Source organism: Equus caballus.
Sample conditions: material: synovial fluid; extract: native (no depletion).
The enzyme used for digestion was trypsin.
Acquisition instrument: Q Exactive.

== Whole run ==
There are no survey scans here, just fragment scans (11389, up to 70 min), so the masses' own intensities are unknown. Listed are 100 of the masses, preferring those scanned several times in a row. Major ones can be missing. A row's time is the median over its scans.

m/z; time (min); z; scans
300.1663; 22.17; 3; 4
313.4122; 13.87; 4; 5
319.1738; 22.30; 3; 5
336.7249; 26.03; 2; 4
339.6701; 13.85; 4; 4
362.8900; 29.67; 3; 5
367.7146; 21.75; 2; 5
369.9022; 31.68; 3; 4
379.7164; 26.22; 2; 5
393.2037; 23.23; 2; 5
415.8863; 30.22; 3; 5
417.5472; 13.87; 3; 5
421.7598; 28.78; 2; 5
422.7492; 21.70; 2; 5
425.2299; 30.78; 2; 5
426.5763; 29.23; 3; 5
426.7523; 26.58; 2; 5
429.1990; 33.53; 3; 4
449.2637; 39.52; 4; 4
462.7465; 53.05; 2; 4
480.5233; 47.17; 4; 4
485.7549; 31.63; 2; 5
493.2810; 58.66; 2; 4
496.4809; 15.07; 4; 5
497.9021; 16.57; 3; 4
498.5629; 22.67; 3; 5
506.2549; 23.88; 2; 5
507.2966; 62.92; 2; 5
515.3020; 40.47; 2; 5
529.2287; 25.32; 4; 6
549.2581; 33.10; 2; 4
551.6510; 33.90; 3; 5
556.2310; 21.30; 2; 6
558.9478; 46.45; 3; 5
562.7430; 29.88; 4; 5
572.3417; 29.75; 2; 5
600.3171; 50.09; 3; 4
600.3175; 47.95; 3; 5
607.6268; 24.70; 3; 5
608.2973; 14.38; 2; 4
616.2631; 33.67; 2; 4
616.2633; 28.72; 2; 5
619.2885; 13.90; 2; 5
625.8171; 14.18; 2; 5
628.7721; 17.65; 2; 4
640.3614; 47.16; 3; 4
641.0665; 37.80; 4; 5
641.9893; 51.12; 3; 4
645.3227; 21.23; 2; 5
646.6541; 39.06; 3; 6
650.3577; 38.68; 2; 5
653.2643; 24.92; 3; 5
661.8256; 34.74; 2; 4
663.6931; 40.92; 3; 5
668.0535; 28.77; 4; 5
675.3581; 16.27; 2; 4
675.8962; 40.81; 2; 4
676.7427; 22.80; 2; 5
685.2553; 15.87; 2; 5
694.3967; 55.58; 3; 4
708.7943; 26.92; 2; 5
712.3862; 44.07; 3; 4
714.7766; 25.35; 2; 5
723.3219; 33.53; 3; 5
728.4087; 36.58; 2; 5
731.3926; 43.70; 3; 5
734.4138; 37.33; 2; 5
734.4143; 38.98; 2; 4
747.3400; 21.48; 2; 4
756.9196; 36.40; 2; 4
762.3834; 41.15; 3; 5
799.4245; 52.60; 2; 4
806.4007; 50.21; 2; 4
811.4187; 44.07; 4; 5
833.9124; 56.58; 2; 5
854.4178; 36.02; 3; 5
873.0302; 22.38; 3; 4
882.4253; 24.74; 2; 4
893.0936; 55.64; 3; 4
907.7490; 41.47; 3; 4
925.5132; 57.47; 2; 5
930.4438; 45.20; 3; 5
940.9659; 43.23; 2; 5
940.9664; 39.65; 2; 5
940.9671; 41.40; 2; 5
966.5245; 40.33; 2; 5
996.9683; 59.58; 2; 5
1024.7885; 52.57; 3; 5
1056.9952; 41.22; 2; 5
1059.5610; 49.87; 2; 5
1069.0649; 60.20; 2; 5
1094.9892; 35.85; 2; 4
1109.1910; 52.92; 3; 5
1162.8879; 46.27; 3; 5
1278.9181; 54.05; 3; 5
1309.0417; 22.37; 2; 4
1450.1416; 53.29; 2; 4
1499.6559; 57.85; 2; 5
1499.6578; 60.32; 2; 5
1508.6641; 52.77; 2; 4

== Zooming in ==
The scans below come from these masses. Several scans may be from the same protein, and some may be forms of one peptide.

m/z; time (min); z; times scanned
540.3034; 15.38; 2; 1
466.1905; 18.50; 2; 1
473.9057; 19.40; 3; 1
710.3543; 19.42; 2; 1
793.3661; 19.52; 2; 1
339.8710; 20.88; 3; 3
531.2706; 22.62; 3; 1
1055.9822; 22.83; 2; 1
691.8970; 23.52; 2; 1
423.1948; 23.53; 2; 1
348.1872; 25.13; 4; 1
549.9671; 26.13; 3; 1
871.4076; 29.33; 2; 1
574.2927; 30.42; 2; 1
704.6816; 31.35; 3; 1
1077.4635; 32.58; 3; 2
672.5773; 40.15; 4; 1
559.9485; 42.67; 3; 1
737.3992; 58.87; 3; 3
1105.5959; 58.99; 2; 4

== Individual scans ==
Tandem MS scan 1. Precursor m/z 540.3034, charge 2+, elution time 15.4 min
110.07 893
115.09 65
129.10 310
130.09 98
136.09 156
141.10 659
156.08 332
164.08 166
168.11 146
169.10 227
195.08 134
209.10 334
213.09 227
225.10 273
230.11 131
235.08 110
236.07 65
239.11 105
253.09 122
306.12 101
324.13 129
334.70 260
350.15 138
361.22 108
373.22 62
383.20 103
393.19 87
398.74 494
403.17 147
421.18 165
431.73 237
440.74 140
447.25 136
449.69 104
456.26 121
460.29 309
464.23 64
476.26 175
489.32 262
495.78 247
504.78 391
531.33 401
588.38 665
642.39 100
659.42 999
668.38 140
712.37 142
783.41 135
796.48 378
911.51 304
Peak assignments: 659.42 -> y6; 110.07 -> H immonium; 588.38 -> y5; 141.10 -> a2; 398.74 -> y7(2+); 504.78 -> y9(2+); 796.48 -> y7; 209.10 -> int. HA; 129.10 -> y1-18; 911.51 -> y8; 225.10 -> int. N[+0.9840]H-28; 489.32 -> y4; 495.78 -> y9-18(2+); 169.10 -> b2; 213.09 -> int. PN[+0.9840]; 421.18 -> b4; 403.17 -> b4-18; 350.15 -> int. PN[+0.9840]H; 447.25 -> y8-18(2+); 324.13 -> int. N[+0.9840]HA; 253.09 -> int. N[+0.9840]H; 456.26 -> y8(2+); 642.39 -> y6-17; 130.09 -> y1-17; 393.19 -> a4; 373.22 -> y3-17
Proposed peptide: APN[+0.9840]HAVVSRK
Confidence in the match: 99%
Protein: Serotransferrin (TF, P27425)

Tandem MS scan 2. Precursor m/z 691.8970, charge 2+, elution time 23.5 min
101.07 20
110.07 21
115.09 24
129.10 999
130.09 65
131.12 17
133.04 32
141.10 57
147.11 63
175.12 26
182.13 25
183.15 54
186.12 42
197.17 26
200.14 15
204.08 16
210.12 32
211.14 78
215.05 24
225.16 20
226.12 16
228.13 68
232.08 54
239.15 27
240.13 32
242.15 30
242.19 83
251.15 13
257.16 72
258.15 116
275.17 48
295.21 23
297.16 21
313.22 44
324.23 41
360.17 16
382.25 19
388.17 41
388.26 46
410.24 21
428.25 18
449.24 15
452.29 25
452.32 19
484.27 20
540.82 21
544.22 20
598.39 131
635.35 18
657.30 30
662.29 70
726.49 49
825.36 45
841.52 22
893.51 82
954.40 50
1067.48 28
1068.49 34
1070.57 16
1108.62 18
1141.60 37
Peak assignments: 242.19 -> b2; 313.22 -> b3; 1141.60 -> y11; 175.12 -> y1; 295.21 -> b3-18; 540.82 -> b11(2+); 101.07 -> Q immonium; 225.16 -> b2-17; 1070.57 -> y10
Proposed peptide: KLAPK[+57.0215]ASGAAQQR
Confidence in the match: 35%
Protein: F-box only protein 8 (FBXO8, A0A9L0S5Z3), if the peptide is right

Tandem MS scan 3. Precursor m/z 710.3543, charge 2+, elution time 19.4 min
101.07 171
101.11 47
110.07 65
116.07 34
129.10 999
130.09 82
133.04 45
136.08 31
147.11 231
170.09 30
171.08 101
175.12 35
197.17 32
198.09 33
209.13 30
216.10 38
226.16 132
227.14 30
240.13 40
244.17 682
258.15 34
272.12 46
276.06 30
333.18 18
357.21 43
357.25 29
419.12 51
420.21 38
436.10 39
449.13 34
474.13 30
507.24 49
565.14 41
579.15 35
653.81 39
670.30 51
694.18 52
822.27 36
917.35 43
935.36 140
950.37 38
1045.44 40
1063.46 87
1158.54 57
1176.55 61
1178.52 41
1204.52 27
Peak assignments: 129.10 -> y1-18; 244.17 -> y2; 147.11 -> y1; 935.36 -> b7; 226.16 -> y2-18; 1063.46 -> b8; 130.09 -> y1-17; 1176.55 -> b9; 1158.54 -> b9-18; 419.12 -> int. C[+57.0215]EE; 101.11 -> K immonium; 133.04 -> C(cam) immonium; 917.35 -> b7-18; 357.21 -> b3; 1178.52 -> y9; 565.14 -> int. DC[+57.0215]C[+57.0215]E; 1045.44 -> b8-18; 653.81 -> y10(2+); 436.10 -> int. DC[+57.0215]C[+57.0215]; 579.15 -> int. C[+57.0215]C[+57.0215]EE; 227.14 -> y2-17; 357.25 -> y3
Proposed peptide: IKDC[+57.0215]C[+57.0215]EEKIPK
Confidence in the match: 99%
Protein: Afamin (AFM, F7B3I5)

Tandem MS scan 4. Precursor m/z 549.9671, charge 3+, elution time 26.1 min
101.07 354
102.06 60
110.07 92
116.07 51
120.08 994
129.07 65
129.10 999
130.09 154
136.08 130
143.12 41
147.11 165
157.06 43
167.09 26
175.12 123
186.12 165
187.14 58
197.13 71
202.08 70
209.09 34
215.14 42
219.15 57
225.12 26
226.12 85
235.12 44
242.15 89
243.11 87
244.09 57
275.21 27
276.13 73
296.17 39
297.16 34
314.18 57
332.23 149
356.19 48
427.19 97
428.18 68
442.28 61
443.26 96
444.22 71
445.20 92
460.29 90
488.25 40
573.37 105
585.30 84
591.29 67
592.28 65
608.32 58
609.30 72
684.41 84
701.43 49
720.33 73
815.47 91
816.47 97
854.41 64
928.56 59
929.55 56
Peak assignments: 129.10 -> y1-18; 120.08 -> F immonium; 101.07 -> Q immonium; 186.12 -> int. GK; 147.11 -> y1; 130.09 -> y1-17; 332.23 -> y3; 573.37 -> y5; 427.19 -> b4-18; 443.26 -> y4-17; 445.20 -> b4; 815.47 -> y7; 460.29 -> y4; 242.15 -> int. QL; 243.11 -> int. NQ; 226.12 -> b2-17; 684.41 -> y6-17; 276.13 -> int. FQ; 720.33 -> b6; 202.08 -> int. NS; 428.18 -> b4-17; 592.28 -> b5; 442.28 -> y4-18; 928.56 -> y8; 314.18 -> int. QGK; 701.43 -> y6; 356.19 -> int. QLN; 275.21 -> y2
Proposed peptide: KNSN[+0.9840]FQLNQLQGKK
Confidence in the match: 65%
Close rivals: KN[+0.9840]SNFQLNQLQGKK 25%; KNSNFQ[+0.9840]LNQLQGKK 5%
Protein: Serotransferrin (TF, P27425)

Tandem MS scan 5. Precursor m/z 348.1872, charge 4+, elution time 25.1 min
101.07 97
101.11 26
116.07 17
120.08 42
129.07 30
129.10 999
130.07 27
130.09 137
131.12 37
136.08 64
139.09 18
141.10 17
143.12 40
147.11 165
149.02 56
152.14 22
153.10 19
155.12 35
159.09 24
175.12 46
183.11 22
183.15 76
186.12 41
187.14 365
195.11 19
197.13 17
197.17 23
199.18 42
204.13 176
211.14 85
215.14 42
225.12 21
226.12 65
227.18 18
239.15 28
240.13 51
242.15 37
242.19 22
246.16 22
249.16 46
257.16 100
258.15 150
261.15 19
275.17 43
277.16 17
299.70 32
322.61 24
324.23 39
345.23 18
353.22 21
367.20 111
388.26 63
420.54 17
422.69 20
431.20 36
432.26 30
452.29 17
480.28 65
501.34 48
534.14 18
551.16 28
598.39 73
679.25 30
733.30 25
Peak assignments: none made
Proposed peptide: no reliable match

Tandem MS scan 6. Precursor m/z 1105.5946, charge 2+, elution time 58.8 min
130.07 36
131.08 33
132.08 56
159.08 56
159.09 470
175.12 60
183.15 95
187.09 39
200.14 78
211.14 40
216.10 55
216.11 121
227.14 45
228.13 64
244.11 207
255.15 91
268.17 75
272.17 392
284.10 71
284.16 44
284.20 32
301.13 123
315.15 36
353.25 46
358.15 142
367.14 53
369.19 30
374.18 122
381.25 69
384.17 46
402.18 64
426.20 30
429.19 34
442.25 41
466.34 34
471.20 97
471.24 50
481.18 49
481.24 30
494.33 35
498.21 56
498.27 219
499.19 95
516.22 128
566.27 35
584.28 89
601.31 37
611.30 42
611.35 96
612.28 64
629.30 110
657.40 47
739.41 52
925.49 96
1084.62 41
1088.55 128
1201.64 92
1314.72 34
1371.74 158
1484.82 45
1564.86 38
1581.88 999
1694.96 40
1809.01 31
Peak assignments: 1581.88 -> y13; 159.09 -> W immonium; 272.17 -> y2; 498.27 -> y4; 244.11 -> int. GW; 1371.74 -> y11; 358.15 -> int. GWN; 1088.55 -> y8; 516.22 -> b5; 301.13 -> int. WN; 374.18 -> a4; 216.11 -> int. GW-28; 629.30 -> b6; 611.35 -> y5; 925.49 -> y7; 183.15 -> int. IP-28; 499.19 -> b5-17; 1201.64 -> y9; 255.15 -> y2-17; 200.14 -> int. NI-28; 268.17 -> int. PIG; 381.25 -> int. IPIG; 228.13 -> int. NI; 402.18 -> b4; 612.28 -> b6-17; 175.12 -> y1; 498.21 -> b5-18; 159.08 -> b2; 216.10 -> b3; 739.41 -> y6; 471.24 -> int. GWNI; 657.40 -> int. PIGLLY; 384.17 -> b4-18; 1484.82 -> y12; 611.30 -> b6-18; 1694.96 -> y14; 211.14 -> int. IP; 1564.86 -> y13-17; 601.31 -> a6; 315.15 -> int. WQ; 494.33 -> int. PIGLL; 1314.72 -> y10; 429.19 -> int. AGWN; 131.08 -> a2; 284.20 -> int. IGL; 1809.01 -> y15; 481.24 -> y4-17
Proposed peptide: SAGWNIPIGLLYWQLPEPR
Confidence in the match: 99%
Protein: Serotransferrin (TF, P27425)

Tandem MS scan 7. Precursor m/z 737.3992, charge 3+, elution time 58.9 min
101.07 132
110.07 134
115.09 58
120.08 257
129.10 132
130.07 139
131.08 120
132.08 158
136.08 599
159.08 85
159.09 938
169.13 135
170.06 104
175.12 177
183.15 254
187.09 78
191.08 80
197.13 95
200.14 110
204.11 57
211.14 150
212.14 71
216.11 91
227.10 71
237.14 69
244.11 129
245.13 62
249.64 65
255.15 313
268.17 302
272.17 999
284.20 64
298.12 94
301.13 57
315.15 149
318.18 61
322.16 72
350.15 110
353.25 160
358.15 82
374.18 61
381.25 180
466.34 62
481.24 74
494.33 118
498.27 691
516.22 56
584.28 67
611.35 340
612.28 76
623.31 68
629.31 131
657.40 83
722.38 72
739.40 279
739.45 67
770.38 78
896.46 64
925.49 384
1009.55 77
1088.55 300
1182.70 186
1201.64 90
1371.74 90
The same neutral mass as scan 6, at another charge and at about the same time. The peaks in common include that scan's y1, y2, y4, y5, y7, y8, y9 and y11.
Peak assignments: 272.17 -> y2; 159.09 -> W immonium; 498.27 -> y4; 136.08 -> Y immonium; 925.49 -> y7; 611.35 -> y5; 255.15 -> y2-17; 268.17 -> int. PIG; 1088.55 -> y8; 183.15 -> int. IP-28; 381.25 -> int. IPIG; 175.12 -> y1; 211.14 -> int. IP; 315.15 -> int. WQ; 101.07 -> Q immonium; 629.31 -> b6; 244.11 -> int. GW; 131.08 -> a2; 494.33 -> int. PIGLL; 350.15 -> int. YW; 216.11 -> int. GW-28; 1371.74 -> y11; 1201.64 -> y9; 159.08 -> b2; 657.40 -> int. PIGLLY; 358.15 -> int. GWN; 1009.55 -> b10; 612.28 -> b6-17; 481.24 -> y4-17; 322.16 -> int. YW-28; 722.38 -> y6-17; 227.10 -> int. PE; 249.64 -> y4(2+); 284.20 -> int. IGL; 896.46 -> b9; 301.13 -> int. WN; 516.22 -> b5
Proposed peptide: SAGWNIPIGLLYWQLPEPR
Confidence in the match: 99%
Protein: Serotransferrin (TF, P27425)

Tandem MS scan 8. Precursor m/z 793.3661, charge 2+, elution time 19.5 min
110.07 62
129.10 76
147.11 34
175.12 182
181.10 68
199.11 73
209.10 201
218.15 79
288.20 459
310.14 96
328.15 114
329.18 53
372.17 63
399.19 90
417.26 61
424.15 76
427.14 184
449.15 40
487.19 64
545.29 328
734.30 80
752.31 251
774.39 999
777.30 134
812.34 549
Peak assignments: none made
Proposed peptide: no peptide assigned

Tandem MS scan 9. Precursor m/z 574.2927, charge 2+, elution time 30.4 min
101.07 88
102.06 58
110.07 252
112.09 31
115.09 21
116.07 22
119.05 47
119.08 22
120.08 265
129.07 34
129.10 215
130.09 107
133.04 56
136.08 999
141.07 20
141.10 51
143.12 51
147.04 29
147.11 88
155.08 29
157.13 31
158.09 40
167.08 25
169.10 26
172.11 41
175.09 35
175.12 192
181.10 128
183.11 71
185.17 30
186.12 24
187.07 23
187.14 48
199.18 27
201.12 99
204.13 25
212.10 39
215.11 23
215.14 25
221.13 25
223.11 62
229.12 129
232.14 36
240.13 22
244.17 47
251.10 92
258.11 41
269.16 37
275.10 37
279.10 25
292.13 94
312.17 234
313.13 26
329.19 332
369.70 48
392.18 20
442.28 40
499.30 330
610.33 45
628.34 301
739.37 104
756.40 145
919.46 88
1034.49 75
Peak assignments: 136.08 -> Y immonium; 329.19 -> y3; 499.30 -> y5; 628.34 -> y6; 312.17 -> y3-17; 175.12 -> y1; 756.40 -> y7; 229.12 -> b2; 739.37 -> y7-17; 201.12 -> a2; 292.13 -> int. YQ; 251.10 -> int. DY-28; 919.46 -> y8; 101.07 -> Q immonium; 1034.49 -> y9; 102.06 -> E immonium; 369.70 -> y7-18(2+); 610.33 -> y6-18; 258.11 -> int. QE; 158.09 -> y1-17; 442.28 -> y4; 232.14 -> y2; 112.09 -> R-17 immonium; 155.08 -> int. PG; 279.10 -> int. DY; 187.07 -> int. EG; 215.11 -> y2-17; 392.18 -> b3
Proposed peptide: LDYQEGLPGR
Confidence in the match: 99%
Protein: Inter-alpha-trypsin inhibitor heavy chain 4 (ITIH4, A0A3Q2H3F6)

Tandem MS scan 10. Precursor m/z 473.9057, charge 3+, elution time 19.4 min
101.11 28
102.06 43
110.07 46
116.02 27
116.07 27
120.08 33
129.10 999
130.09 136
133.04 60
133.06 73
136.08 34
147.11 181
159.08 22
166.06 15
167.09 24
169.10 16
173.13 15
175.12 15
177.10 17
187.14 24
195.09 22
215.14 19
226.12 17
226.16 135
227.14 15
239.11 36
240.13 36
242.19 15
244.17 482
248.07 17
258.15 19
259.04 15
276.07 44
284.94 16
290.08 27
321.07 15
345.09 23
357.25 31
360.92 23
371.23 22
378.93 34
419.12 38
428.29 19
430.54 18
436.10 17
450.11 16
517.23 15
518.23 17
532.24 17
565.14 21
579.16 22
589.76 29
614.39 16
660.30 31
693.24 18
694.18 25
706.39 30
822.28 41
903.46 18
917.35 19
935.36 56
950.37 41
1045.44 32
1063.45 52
Same neutral mass as scan 3, in a different charge state and at about the same time. Shared peaks include that scan's b7, b8, y1, y2 and y3.
Peak assignments: 129.10 -> y1-18; 244.17 -> y2; 147.11 -> y1; 130.09 -> y1-17; 226.16 -> y2-18; 133.04 -> C(cam) immonium; 935.36 -> b7; 1063.45 -> b8; 102.06 -> E immonium; 419.12 -> int. C[+57.0215]EE; 1045.44 -> b8-18; 357.25 -> y3; 589.76 -> y9(2+); 101.11 -> K immonium; 371.23 -> int. EKI; 579.16 -> int. C[+57.0215]C[+57.0215]EE; 565.14 -> int. DC[+57.0215]C[+57.0215]E; 917.35 -> b7-18; 903.46 -> y7; 436.10 -> int. DC[+57.0215]C[+57.0215]; 614.39 -> y5; 450.11 -> int. C[+57.0215]C[+57.0215]E; 227.14 -> y2-17; 242.19 -> b2
Proposed peptide: IKDC[+57.0215]C[+57.0215]EEKIPK
Confidence in the match: 99%
Protein: Afamin (AFM, F7B3I5)

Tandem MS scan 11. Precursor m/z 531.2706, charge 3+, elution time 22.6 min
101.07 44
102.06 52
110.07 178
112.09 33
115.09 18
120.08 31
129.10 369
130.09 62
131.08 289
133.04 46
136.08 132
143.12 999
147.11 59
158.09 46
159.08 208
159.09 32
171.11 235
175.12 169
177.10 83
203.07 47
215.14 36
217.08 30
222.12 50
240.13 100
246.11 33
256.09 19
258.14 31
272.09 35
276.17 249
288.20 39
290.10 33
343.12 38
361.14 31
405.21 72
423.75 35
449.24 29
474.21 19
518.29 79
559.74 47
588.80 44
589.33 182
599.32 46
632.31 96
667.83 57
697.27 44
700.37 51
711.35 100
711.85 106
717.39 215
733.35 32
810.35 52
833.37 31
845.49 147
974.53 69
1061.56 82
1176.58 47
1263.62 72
Peak assignments: 143.12 -> a2; 131.08 -> int. SA-28; 276.17 -> y2; 171.11 -> b2; 717.39 -> y6; 159.08 -> int. SA; 589.33 -> y5; 175.12 -> y1; 845.49 -> y7; 711.85 -> y13(2+)+i; 711.35 -> y13(2+); 240.13 -> b3-18; 632.31 -> y11(2+); 1061.56 -> y9; 518.29 -> y4; 405.21 -> y3; 1263.62 -> y11; 974.53 -> y8; 667.83 -> y12(2+); 102.06 -> E immonium; 700.37 -> y6-17; 203.07 -> int. SD; 1176.58 -> y10; 158.09 -> y1-17; 101.07 -> Q immonium; 588.80 -> y10(2+); 272.09 -> int. SDS-18; 290.10 -> int. SDS; 112.09 -> R-17 immonium; 246.11 -> int. SAS; 258.14 -> b3; 361.14 -> int. SASD; 217.08 -> int. SE
Proposed peptide: AVSASDSEKQALETR
Confidence in the match: 99%
Protein: Inter-alpha-trypsin inhibitor heavy chain 4 (ITIH4, A0A3Q2H3F6)

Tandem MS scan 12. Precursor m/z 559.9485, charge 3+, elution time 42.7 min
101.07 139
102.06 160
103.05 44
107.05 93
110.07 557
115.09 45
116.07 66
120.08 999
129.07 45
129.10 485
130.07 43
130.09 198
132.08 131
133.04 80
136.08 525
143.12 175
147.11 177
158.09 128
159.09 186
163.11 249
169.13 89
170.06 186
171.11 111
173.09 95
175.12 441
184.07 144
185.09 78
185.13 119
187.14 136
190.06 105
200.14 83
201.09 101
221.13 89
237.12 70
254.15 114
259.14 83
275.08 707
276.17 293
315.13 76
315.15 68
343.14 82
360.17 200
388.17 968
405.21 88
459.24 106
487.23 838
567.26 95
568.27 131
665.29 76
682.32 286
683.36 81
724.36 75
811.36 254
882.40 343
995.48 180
Peak assignments: 388.17 -> b3; 487.23 -> b4; 275.08 -> b2; 136.08 -> Y immonium; 175.12 -> y1; 882.40 -> y7; 276.17 -> y2; 682.32 -> y5; 811.36 -> y6; 360.17 -> a3; 995.48 -> y8; 143.12 -> int. GL-28; 102.06 -> E immonium; 568.27 -> y4; 158.09 -> y1-17; 185.13 -> int. LA; 171.11 -> int. GL; 459.24 -> a4; 190.06 -> a1; 201.09 -> int. AE; 173.09 -> int. AE-28; 405.21 -> y3; 259.14 -> y2-17; 683.36 -> b6; 133.04 -> C(cam) immonium; 665.29 -> y5-17; 315.13 -> int. AEN
Proposed peptide: [+57.0215]-C[+57.0215]GLVPVLAENYETR
Confidence in the match: 75%
Protein: Serotransferrin (TF, P27425), if the peptide is right

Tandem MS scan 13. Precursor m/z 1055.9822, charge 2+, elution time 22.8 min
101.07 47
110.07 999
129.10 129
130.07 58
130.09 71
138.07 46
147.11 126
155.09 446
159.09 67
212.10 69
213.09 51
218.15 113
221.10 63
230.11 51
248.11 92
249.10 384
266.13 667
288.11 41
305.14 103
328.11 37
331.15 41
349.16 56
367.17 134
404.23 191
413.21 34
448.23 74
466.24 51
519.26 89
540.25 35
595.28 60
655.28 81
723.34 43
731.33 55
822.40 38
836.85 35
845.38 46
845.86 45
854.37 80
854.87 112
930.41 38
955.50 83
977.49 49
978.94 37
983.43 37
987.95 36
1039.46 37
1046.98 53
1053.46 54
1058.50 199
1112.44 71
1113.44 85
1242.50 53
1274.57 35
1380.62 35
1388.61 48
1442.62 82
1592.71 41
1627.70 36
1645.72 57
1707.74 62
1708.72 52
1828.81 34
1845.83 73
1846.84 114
Peak assignments: 110.07 -> H immonium; 266.13 -> b2; 249.10 -> b2-17; 1058.50 -> y9; 404.23 -> y3; 367.17 -> b3; 129.10 -> y1-18; 147.11 -> y1; 1846.84 -> y16+i; 218.15 -> y2; 854.87 -> b15(2+)+i; 248.11 -> b2-18; 519.26 -> y4; 854.37 -> b15(2+); 448.23 -> b4-18; 1845.83 -> y16; 130.09 -> y1-17; 212.10 -> int. NP; 159.09 -> W immonium; 1707.74 -> b15; 595.28 -> b5; 1645.72 -> y14; 349.16 -> b3-18; 731.33 -> y6; 1053.46 -> b9; 1046.98 -> precursor-18(2+); 213.09 -> int. PD; 230.11 -> int. QT; 466.24 -> b4; 1388.61 -> y12; 101.07 -> Q immonium; 845.38 -> y7; 845.86 -> b15-17(2+); 723.34 -> b6; 1592.71 -> b14; 328.11 -> int. PDD; 978.94 -> y17-17(2+); 1627.70 -> y14-18; 1274.57 -> y11; 1380.62 -> b12; 1828.81 -> y16-17
Proposed peptide: HQTVEQNTDGRNPDDWAK
Confidence in the match: 99%
Protein: Serotransferrin (TF, P27425)

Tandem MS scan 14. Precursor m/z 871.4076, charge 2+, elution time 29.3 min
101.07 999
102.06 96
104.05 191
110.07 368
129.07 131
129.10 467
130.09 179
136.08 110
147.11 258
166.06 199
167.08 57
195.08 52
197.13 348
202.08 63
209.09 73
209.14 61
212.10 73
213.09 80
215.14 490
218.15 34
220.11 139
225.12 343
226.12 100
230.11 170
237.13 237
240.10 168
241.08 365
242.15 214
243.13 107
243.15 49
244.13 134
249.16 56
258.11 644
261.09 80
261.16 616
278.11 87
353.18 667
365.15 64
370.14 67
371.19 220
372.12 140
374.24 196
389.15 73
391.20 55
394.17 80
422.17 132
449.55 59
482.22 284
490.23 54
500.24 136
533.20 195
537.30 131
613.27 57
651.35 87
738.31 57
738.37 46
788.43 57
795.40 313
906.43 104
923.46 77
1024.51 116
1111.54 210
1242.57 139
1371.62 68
Peak assignments: 101.07 -> Q immonium; 353.18 -> b3-18; 258.11 -> int. QE; 261.16 -> y2; 215.14 -> a2; 129.10 -> y1-18; 225.12 -> b2-18; 795.40 -> y7; 482.22 -> b4-18; 147.11 -> y1; 371.19 -> b3; 242.15 -> int. LQ; 1111.54 -> y10; 374.24 -> y3; 104.05 -> M immonium; 130.09 -> y1-17; 230.11 -> int. TQ; 240.10 -> int. QE-18; 1242.57 -> y11; 500.24 -> b4; 244.13 -> y2-17; 422.17 -> int. GSNY; 537.30 -> y4; 1024.51 -> y9; 136.08 -> Y immonium; 243.13 -> b2; 906.43 -> y8-17; 102.06 -> a1; 651.35 -> y5; 278.11 -> int. NY; 261.09 -> int. EM; 923.46 -> y8; 212.10 -> int. TQ-18; 389.15 -> int. QEM; 1371.62 -> y12; 365.15 -> int. SNY; 202.08 -> int. SN; 613.27 -> b5-18; 391.20 -> int. NYI; 243.15 -> y2-18
Proposed peptide: ELQEMSTQGSNYINK
Confidence in the match: 99%
Protein: Clusterin (CLU, Q29482)

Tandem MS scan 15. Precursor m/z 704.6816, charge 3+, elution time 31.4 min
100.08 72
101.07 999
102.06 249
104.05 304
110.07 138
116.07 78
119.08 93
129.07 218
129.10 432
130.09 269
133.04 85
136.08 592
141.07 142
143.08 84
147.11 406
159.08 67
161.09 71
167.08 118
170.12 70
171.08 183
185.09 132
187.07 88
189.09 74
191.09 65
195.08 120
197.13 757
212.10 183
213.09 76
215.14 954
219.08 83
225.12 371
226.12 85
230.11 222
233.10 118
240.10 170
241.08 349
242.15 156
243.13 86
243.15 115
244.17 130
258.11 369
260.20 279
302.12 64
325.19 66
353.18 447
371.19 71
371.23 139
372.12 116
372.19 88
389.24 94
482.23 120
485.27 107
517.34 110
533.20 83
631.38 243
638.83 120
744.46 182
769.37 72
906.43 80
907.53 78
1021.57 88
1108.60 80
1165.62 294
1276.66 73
Compared with scan 14, this peptide measures about 370.22 Da heavier. The peaks in common include scan 14's b2, b3 and y1. Moved by the same mass: that scan's y2 to 631.38 (y5 here), y3 to 744.46 (y6 here), y4 to 907.53 (y7 here), y5 to 1021.57 (y8 here), y7 to 1165.62 (y10 here).
Peak assignments: 101.07 -> Q immonium; 215.14 -> a2; 136.08 -> Y immonium; 353.18 -> b3-18; 129.10 -> y1-18; 147.11 -> y1; 225.12 -> b2-18; 258.11 -> int. QE; 104.05 -> M immonium; 1165.62 -> y10; 260.20 -> y2; 130.09 -> y1-17; 102.06 -> a1; 631.38 -> y5; 230.11 -> int. TQ; 171.08 -> int. ST-18; 212.10 -> int. TQ-18; 744.46 -> y6; 240.10 -> int. QE-18; 242.15 -> int. LQ; 371.23 -> y3-18; 482.23 -> b4-18; 638.83 -> y11-17(2+); 243.15 -> int. NK; 517.34 -> y4; 485.27 -> int. INKE; 389.24 -> y3; 372.19 -> int. NKE; 1021.57 -> y8; 243.13 -> b2; 219.08 -> int. MS; 1108.60 -> y9; 907.53 -> y7; 189.09 -> int. ST; 1276.66 -> y11-17; 161.09 -> int. ST-28; 371.19 -> b3; 191.09 -> int. MS-28
Proposed peptide: ELQEMSTQGSNYINKEIK
Confidence in the match: 99%
Protein: Clusterin (CLU, Q29482)

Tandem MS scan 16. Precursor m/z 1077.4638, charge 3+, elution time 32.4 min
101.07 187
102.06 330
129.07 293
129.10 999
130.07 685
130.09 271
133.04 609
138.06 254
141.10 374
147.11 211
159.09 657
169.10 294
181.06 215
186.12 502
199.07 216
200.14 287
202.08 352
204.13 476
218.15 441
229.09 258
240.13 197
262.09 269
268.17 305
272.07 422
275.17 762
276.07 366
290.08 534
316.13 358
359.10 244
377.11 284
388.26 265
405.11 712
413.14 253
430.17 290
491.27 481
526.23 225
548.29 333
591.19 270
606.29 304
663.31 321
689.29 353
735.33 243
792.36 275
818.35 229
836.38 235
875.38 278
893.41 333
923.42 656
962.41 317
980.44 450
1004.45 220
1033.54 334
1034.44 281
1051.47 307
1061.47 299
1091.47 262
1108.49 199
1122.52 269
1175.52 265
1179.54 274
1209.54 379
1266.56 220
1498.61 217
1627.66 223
Peak assignments: 129.10 -> a1; 405.11 -> int. C[+57.0215]DE; 159.09 -> W immonium; 923.42 -> y8; 133.04 -> C(cam) immonium; 491.27 -> y4; 218.15 -> y2; 1209.54 -> y11; 316.13 -> int. NSGG; 689.29 -> b5; 202.08 -> int. SGG; 102.06 -> E immonium; 962.41 -> b7; 1051.47 -> y9; 268.17 -> b2-17; 606.29 -> y5; 1061.47 -> b8; 200.14 -> y2-18; 377.11 -> int. C[+57.0215]ES; 1034.44 -> y9-17; 875.38 -> b6; 130.09 -> y1-17; 591.19 -> int. C[+57.0215]DEW; 1175.52 -> b9; 229.09 -> int. GGN; 359.10 -> int. C[+57.0215]ES-18; 735.33 -> y6; 836.38 -> y7; 1627.66 -> y14; 1498.61 -> y13; 147.11 -> y1; 101.07 -> Q immonium
Proposed peptide: [+57.0215]-VKC[+57.0215]DEWSVNSGGNIEC[+57.0215]ESAQSTEDC[+57.0215]IAK
Confidence in the match: 60%
Close rivals: VK[+57.0215]C[+57.0215]DEWSVNSGGNIEC[+57.0215]ESAQSTEDC[+57.0215]IAK 10%
Protein: Serotransferrin (TF, P27425), if the peptide is right

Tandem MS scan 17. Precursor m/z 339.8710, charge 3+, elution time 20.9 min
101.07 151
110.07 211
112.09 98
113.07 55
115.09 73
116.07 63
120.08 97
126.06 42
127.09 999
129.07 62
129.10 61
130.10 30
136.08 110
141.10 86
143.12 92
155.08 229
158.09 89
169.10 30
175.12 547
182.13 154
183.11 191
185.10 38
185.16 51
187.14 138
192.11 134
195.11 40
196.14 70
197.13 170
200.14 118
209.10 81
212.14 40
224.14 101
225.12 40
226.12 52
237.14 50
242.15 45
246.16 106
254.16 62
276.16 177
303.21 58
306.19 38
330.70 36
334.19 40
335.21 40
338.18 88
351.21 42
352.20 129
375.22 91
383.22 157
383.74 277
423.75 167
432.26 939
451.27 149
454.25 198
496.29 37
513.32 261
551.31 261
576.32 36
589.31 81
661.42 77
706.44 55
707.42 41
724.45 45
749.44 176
Peak assignments: 127.09 -> a2; 432.26 -> y7(2+); 175.12 -> y1; 383.74 -> y6(2+); 513.32 -> y4; 155.08 -> b2; 749.44 -> y6-17; 423.75 -> y7-17(2+); 101.07 -> Q immonium; 224.14 -> a3; 112.09 -> R-17 immonium; 375.22 -> y6-17(2+); 158.09 -> y1-17; 254.16 -> int. PR; 226.12 -> int. PQ; 242.15 -> int. QL; 351.21 -> int. PPR; 195.11 -> int. PP; 335.21 -> y5(2+); 496.29 -> y4-17; 576.32 -> int. PPRPQ
Proposed peptide: GPPPRPQLR
Confidence in the match: 90%
Protein: Alpha-1-B glycoprotein (A1BG, F6VJR6)

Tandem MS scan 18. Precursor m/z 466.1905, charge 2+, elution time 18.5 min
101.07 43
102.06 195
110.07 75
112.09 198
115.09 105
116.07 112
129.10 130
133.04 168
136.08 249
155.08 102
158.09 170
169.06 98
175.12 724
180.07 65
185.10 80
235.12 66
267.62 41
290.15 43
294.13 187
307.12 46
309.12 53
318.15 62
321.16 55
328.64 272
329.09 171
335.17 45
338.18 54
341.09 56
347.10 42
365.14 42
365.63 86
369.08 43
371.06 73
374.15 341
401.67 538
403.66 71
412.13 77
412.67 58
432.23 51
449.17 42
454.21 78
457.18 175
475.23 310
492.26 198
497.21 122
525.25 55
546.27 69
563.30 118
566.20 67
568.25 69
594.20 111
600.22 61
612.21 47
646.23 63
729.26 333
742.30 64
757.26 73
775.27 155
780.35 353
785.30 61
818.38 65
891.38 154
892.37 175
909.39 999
Peak assignments: 175.12 -> y1; 780.35 -> y7; 729.26 -> a7; 475.23 -> y4-17; 136.08 -> Y immonium; 112.09 -> R-17 immonium; 492.26 -> y4; 457.18 -> precursor-18(2+); 158.09 -> y1-17; 133.04 -> C(cam) immonium; 563.30 -> y5; 594.20 -> b6; 757.26 -> b7; 546.27 -> y5-17; 566.20 -> a6; 318.15 -> int. PGY; 341.09 -> a3; 321.16 -> y2-17; 338.18 -> y2; 369.08 -> b3
Proposed peptide: EGC[+57.0215]APGYR with a sodium ion in place of a proton (+21.982 Da) (unlocalised)
Confidence in the match: 90%
Protein: Serotransferrin (TF, P27425)

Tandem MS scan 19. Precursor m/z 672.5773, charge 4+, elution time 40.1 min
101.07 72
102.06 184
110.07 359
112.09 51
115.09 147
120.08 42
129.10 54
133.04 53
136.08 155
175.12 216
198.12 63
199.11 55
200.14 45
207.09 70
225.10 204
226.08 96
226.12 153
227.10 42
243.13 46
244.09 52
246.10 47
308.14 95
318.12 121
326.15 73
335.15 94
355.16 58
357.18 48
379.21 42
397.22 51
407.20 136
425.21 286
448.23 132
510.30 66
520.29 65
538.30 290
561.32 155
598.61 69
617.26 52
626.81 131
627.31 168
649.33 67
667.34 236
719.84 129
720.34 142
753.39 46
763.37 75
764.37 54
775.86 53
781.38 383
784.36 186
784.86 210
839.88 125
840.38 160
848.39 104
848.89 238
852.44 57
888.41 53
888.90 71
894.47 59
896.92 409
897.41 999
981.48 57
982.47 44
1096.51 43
Peak assignments: 897.41 -> y14(2+)+i; 896.92 -> y14(2+); 781.38 -> b7; 110.07 -> H immonium; 538.30 -> b5; 425.21 -> b4; 848.89 -> y13(2+)+i; 667.34 -> b6; 175.12 -> y1; 784.86 -> y12(2+)+i; 225.10 -> b2; 784.36 -> y12(2+); 102.06 -> E immonium; 627.31 -> y9(2+)+i; 840.38 -> y13-17(2+)+i; 561.32 -> y4; 136.08 -> Y immonium; 226.12 -> int. PQ; 720.34 -> y11(2+)+i; 407.20 -> b4-18; 448.23 -> y3; 626.81 -> y9(2+); 719.84 -> y11(2+); 839.88 -> y13-17(2+); 318.12 -> y2-17; 848.39 -> y13(2+); 226.08 -> int. EN-18; 308.14 -> b3-18; 335.15 -> y2; 763.37 -> b7-18; 326.15 -> b3; 101.07 -> Q immonium; 888.90 -> y14-17(2+)+i; 207.09 -> b2-18; 649.33 -> b6-18; 510.30 -> a5; 520.29 -> b5-18; 198.12 -> int. PQ-28; 894.47 -> b8; 355.16 -> int. PQE; 852.44 -> y6; 981.48 -> y7; 888.41 -> y14-17(2+); 133.04 -> C(cam) immonium; 775.86 -> y12-17(2+); 244.09 -> int. EN; 397.22 -> a4; 112.09 -> R-17 immonium; 357.18 -> int. LEN; 243.13 -> int. LE; 753.39 -> a7; 1096.51 -> y8
Proposed peptide: HSTVLENLPQEADRDEYQLLC[+57.0215]R with an M+1 precursor
Confidence in the match: 55%
Close rivals: HSTVLENLPQ[+0.9840]EADRDEYQLLC[+57.0215]R 35%
Protein: Serotransferrin (TF, P27425)

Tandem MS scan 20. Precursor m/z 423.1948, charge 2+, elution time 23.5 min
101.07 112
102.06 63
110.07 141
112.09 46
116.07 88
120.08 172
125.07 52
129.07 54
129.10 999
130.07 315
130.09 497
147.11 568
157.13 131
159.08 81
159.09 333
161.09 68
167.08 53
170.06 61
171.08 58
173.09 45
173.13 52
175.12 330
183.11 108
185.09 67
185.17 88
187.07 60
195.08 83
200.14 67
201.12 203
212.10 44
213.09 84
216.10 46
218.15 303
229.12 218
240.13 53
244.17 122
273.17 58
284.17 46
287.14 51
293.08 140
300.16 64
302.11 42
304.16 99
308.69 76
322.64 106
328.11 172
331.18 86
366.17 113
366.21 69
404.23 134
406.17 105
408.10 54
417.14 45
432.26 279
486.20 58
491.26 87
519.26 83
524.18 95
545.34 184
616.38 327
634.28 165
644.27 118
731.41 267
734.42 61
Compared with scan 13, this peptide measures about 1265.57 Da lighter. Recurring here: scan 13's y1, y2, y3 and y4.
Peak assignments: 129.10 -> y1-18; 147.11 -> y1; 130.09 -> y1-17; 159.09 -> W immonium; 218.15 -> y2; 201.12 -> y2-17; 328.11 -> int. PDD; 634.28 -> y5; 404.23 -> y3; 366.17 -> y6(2+); 519.26 -> y4; 195.08 -> b2-17; 200.14 -> y2-18; 417.14 -> int. DDW; 212.10 -> b2
Proposed peptide: NPDDWAK
Confidence in the match: 99%
Protein: Serotransferrin (TF, P27425)

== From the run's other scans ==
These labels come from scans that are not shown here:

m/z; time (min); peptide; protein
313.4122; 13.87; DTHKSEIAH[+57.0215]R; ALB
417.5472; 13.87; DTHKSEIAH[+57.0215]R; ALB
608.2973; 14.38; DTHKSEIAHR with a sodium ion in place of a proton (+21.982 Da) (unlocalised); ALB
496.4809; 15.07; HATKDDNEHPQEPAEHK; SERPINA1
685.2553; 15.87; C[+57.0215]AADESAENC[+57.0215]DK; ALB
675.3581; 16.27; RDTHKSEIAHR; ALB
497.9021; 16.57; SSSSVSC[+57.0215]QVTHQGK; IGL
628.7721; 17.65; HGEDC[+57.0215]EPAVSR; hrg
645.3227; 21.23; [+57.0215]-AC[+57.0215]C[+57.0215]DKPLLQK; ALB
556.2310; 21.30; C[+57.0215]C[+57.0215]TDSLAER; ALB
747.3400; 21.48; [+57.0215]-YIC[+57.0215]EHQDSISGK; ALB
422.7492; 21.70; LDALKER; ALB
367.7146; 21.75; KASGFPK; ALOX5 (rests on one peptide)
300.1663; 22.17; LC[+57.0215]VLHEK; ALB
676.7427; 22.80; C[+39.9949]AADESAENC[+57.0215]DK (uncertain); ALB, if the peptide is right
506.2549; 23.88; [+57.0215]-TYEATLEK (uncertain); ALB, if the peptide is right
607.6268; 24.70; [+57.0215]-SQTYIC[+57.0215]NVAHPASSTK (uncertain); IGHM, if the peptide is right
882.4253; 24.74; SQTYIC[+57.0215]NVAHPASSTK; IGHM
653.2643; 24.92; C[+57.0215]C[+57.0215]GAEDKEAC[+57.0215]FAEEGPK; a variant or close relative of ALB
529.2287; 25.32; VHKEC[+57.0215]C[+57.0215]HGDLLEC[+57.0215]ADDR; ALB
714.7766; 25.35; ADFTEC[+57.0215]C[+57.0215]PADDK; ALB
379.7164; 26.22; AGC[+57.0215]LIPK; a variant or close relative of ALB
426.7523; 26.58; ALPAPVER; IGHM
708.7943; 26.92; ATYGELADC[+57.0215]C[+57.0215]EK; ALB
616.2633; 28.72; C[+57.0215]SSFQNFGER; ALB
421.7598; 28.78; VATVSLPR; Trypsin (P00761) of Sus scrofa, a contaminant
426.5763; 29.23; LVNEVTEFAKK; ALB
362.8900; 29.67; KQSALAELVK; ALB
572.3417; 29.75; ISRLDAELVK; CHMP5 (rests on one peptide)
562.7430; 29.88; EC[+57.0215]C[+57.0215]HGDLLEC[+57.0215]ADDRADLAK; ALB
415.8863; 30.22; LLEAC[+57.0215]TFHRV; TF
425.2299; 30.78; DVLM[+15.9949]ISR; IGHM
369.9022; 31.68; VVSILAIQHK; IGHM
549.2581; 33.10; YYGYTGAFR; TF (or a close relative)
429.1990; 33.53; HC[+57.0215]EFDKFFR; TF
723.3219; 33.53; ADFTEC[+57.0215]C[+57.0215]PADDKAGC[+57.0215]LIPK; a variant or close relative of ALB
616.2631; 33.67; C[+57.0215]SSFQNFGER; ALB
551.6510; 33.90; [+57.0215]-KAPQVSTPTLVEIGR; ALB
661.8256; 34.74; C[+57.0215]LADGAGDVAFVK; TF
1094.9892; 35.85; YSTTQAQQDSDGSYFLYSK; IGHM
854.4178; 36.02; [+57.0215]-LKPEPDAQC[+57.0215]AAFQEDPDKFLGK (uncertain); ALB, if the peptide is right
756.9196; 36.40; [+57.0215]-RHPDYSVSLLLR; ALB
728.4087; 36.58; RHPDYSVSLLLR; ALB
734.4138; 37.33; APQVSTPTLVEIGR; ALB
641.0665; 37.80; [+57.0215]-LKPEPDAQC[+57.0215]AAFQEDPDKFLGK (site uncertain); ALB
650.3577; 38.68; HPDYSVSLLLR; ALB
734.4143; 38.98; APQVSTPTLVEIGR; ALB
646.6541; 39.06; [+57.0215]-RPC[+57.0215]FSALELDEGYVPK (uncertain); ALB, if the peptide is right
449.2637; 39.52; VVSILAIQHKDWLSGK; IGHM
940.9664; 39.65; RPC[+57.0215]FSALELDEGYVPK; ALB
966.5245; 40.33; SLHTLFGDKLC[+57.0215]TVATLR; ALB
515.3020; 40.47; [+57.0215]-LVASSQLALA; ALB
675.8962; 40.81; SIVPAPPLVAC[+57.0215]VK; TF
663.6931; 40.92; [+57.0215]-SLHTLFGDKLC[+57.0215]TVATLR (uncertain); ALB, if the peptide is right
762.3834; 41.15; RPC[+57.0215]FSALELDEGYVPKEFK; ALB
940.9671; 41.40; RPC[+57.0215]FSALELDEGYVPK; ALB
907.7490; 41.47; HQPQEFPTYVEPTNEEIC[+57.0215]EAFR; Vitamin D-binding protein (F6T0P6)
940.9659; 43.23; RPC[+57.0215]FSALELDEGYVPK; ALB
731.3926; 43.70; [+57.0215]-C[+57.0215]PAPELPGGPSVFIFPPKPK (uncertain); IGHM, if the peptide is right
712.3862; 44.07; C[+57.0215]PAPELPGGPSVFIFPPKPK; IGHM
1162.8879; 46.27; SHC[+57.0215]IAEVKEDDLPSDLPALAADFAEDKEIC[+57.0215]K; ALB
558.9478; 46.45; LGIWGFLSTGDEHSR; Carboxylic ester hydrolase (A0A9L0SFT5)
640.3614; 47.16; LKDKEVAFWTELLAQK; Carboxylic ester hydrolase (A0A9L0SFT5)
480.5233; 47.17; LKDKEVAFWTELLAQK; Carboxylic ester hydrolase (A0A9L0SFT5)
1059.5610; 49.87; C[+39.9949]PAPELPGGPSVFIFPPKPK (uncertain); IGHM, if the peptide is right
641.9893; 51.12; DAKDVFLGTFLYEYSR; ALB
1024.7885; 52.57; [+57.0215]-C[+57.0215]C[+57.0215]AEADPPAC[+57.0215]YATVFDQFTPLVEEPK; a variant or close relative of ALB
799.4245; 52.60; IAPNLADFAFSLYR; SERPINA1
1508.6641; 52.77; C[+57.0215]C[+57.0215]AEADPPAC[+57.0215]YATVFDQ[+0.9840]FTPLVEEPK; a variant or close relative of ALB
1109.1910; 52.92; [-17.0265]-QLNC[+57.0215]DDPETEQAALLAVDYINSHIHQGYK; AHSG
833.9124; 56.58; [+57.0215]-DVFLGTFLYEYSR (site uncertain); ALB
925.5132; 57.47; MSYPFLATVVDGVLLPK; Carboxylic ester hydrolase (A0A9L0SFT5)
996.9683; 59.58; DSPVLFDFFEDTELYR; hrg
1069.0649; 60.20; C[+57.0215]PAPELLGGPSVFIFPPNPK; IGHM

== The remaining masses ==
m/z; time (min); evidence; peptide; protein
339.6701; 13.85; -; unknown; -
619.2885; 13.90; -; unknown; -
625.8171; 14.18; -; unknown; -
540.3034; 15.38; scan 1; APN[+0.9840]HAVVSRK; TF
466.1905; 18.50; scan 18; EGC[+57.0215]APGYR and a sodium ion in place of a proton (+21.982 Da), position not fixed by the fragments; TF
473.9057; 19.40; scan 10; IKDC[+57.0215]C[+57.0215]EEKIPK; AFM
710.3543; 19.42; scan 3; IKDC[+57.0215]C[+57.0215]EEKIPK; AFM
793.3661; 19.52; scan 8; unknown; -
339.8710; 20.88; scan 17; GPPPRPQLR; A1BG
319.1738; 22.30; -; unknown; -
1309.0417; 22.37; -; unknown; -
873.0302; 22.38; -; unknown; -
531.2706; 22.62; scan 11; AVSASDSEKQALETR; ITIH4
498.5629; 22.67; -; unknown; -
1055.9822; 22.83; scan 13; HQTVEQNTDGRNPDDWAK; TF
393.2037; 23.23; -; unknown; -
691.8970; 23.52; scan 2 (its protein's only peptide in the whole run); KLAPK[+57.0215]ASGAAQQR (only a guess); FBXO8, if the peptide is right (rests on one peptide)
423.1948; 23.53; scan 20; NPDDWAK; TF
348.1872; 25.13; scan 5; unknown; -
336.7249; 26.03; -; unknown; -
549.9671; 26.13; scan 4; KNSN[+0.9840]FQLNQLQGKK (site uncertain); TF
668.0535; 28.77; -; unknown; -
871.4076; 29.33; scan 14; ELQEMSTQGSNYINK; CLU
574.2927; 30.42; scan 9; LDYQEGLPGR; ITIH4
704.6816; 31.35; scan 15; ELQEMSTQGSNYINKEIK; CLU
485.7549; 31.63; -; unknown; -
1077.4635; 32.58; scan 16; [+57.0215]-VKC[+57.0215]DEWSVNSGGNIEC[+57.0215]ESAQSTEDC[+57.0215]IAK (uncertain); TF, if the peptide is right
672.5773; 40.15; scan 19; HSTVLENLPQEADRDEYQLLC[+57.0215]R with an M+1 precursor (uncertain); TF
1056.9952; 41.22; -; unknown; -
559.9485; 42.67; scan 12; [+57.0215]-C[+57.0215]GLVPVLAENYETR (uncertain); TF, if the peptide is right
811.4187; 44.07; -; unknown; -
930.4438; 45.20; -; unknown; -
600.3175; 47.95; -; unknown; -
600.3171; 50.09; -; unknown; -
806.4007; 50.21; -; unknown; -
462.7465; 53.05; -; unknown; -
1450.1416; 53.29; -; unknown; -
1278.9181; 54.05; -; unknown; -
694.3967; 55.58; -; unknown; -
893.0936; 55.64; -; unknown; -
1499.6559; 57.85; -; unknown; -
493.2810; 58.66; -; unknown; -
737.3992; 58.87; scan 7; SAGWNIPIGLLYWQLPEPR; TF
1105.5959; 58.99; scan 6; SAGWNIPIGLLYWQLPEPR; TF
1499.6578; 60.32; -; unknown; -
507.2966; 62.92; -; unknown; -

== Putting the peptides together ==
- Scans 1, 4, 6, 7, 13, 18, 19 and 20: 7 peptides of Serotransferrin (TF, P27425). These scans cover residues 119-132, 141-159, 228-249, 506-513, 562-579 and 609-618 of its 706 residues. Scans 12 and 16 may belong here too.
- Scans 9 and 11: 2 peptides of Inter-alpha-trypsin inhibitor heavy chain 4 (ITIH4, A0A3Q2H3F6). These scans cover residues 636-650 and 966-975 of its 984 residues.
- Scans 14 and 15: 2 peptides of Clusterin (CLU, Q29482). These scans cover residues 29-46 of its 449 residues.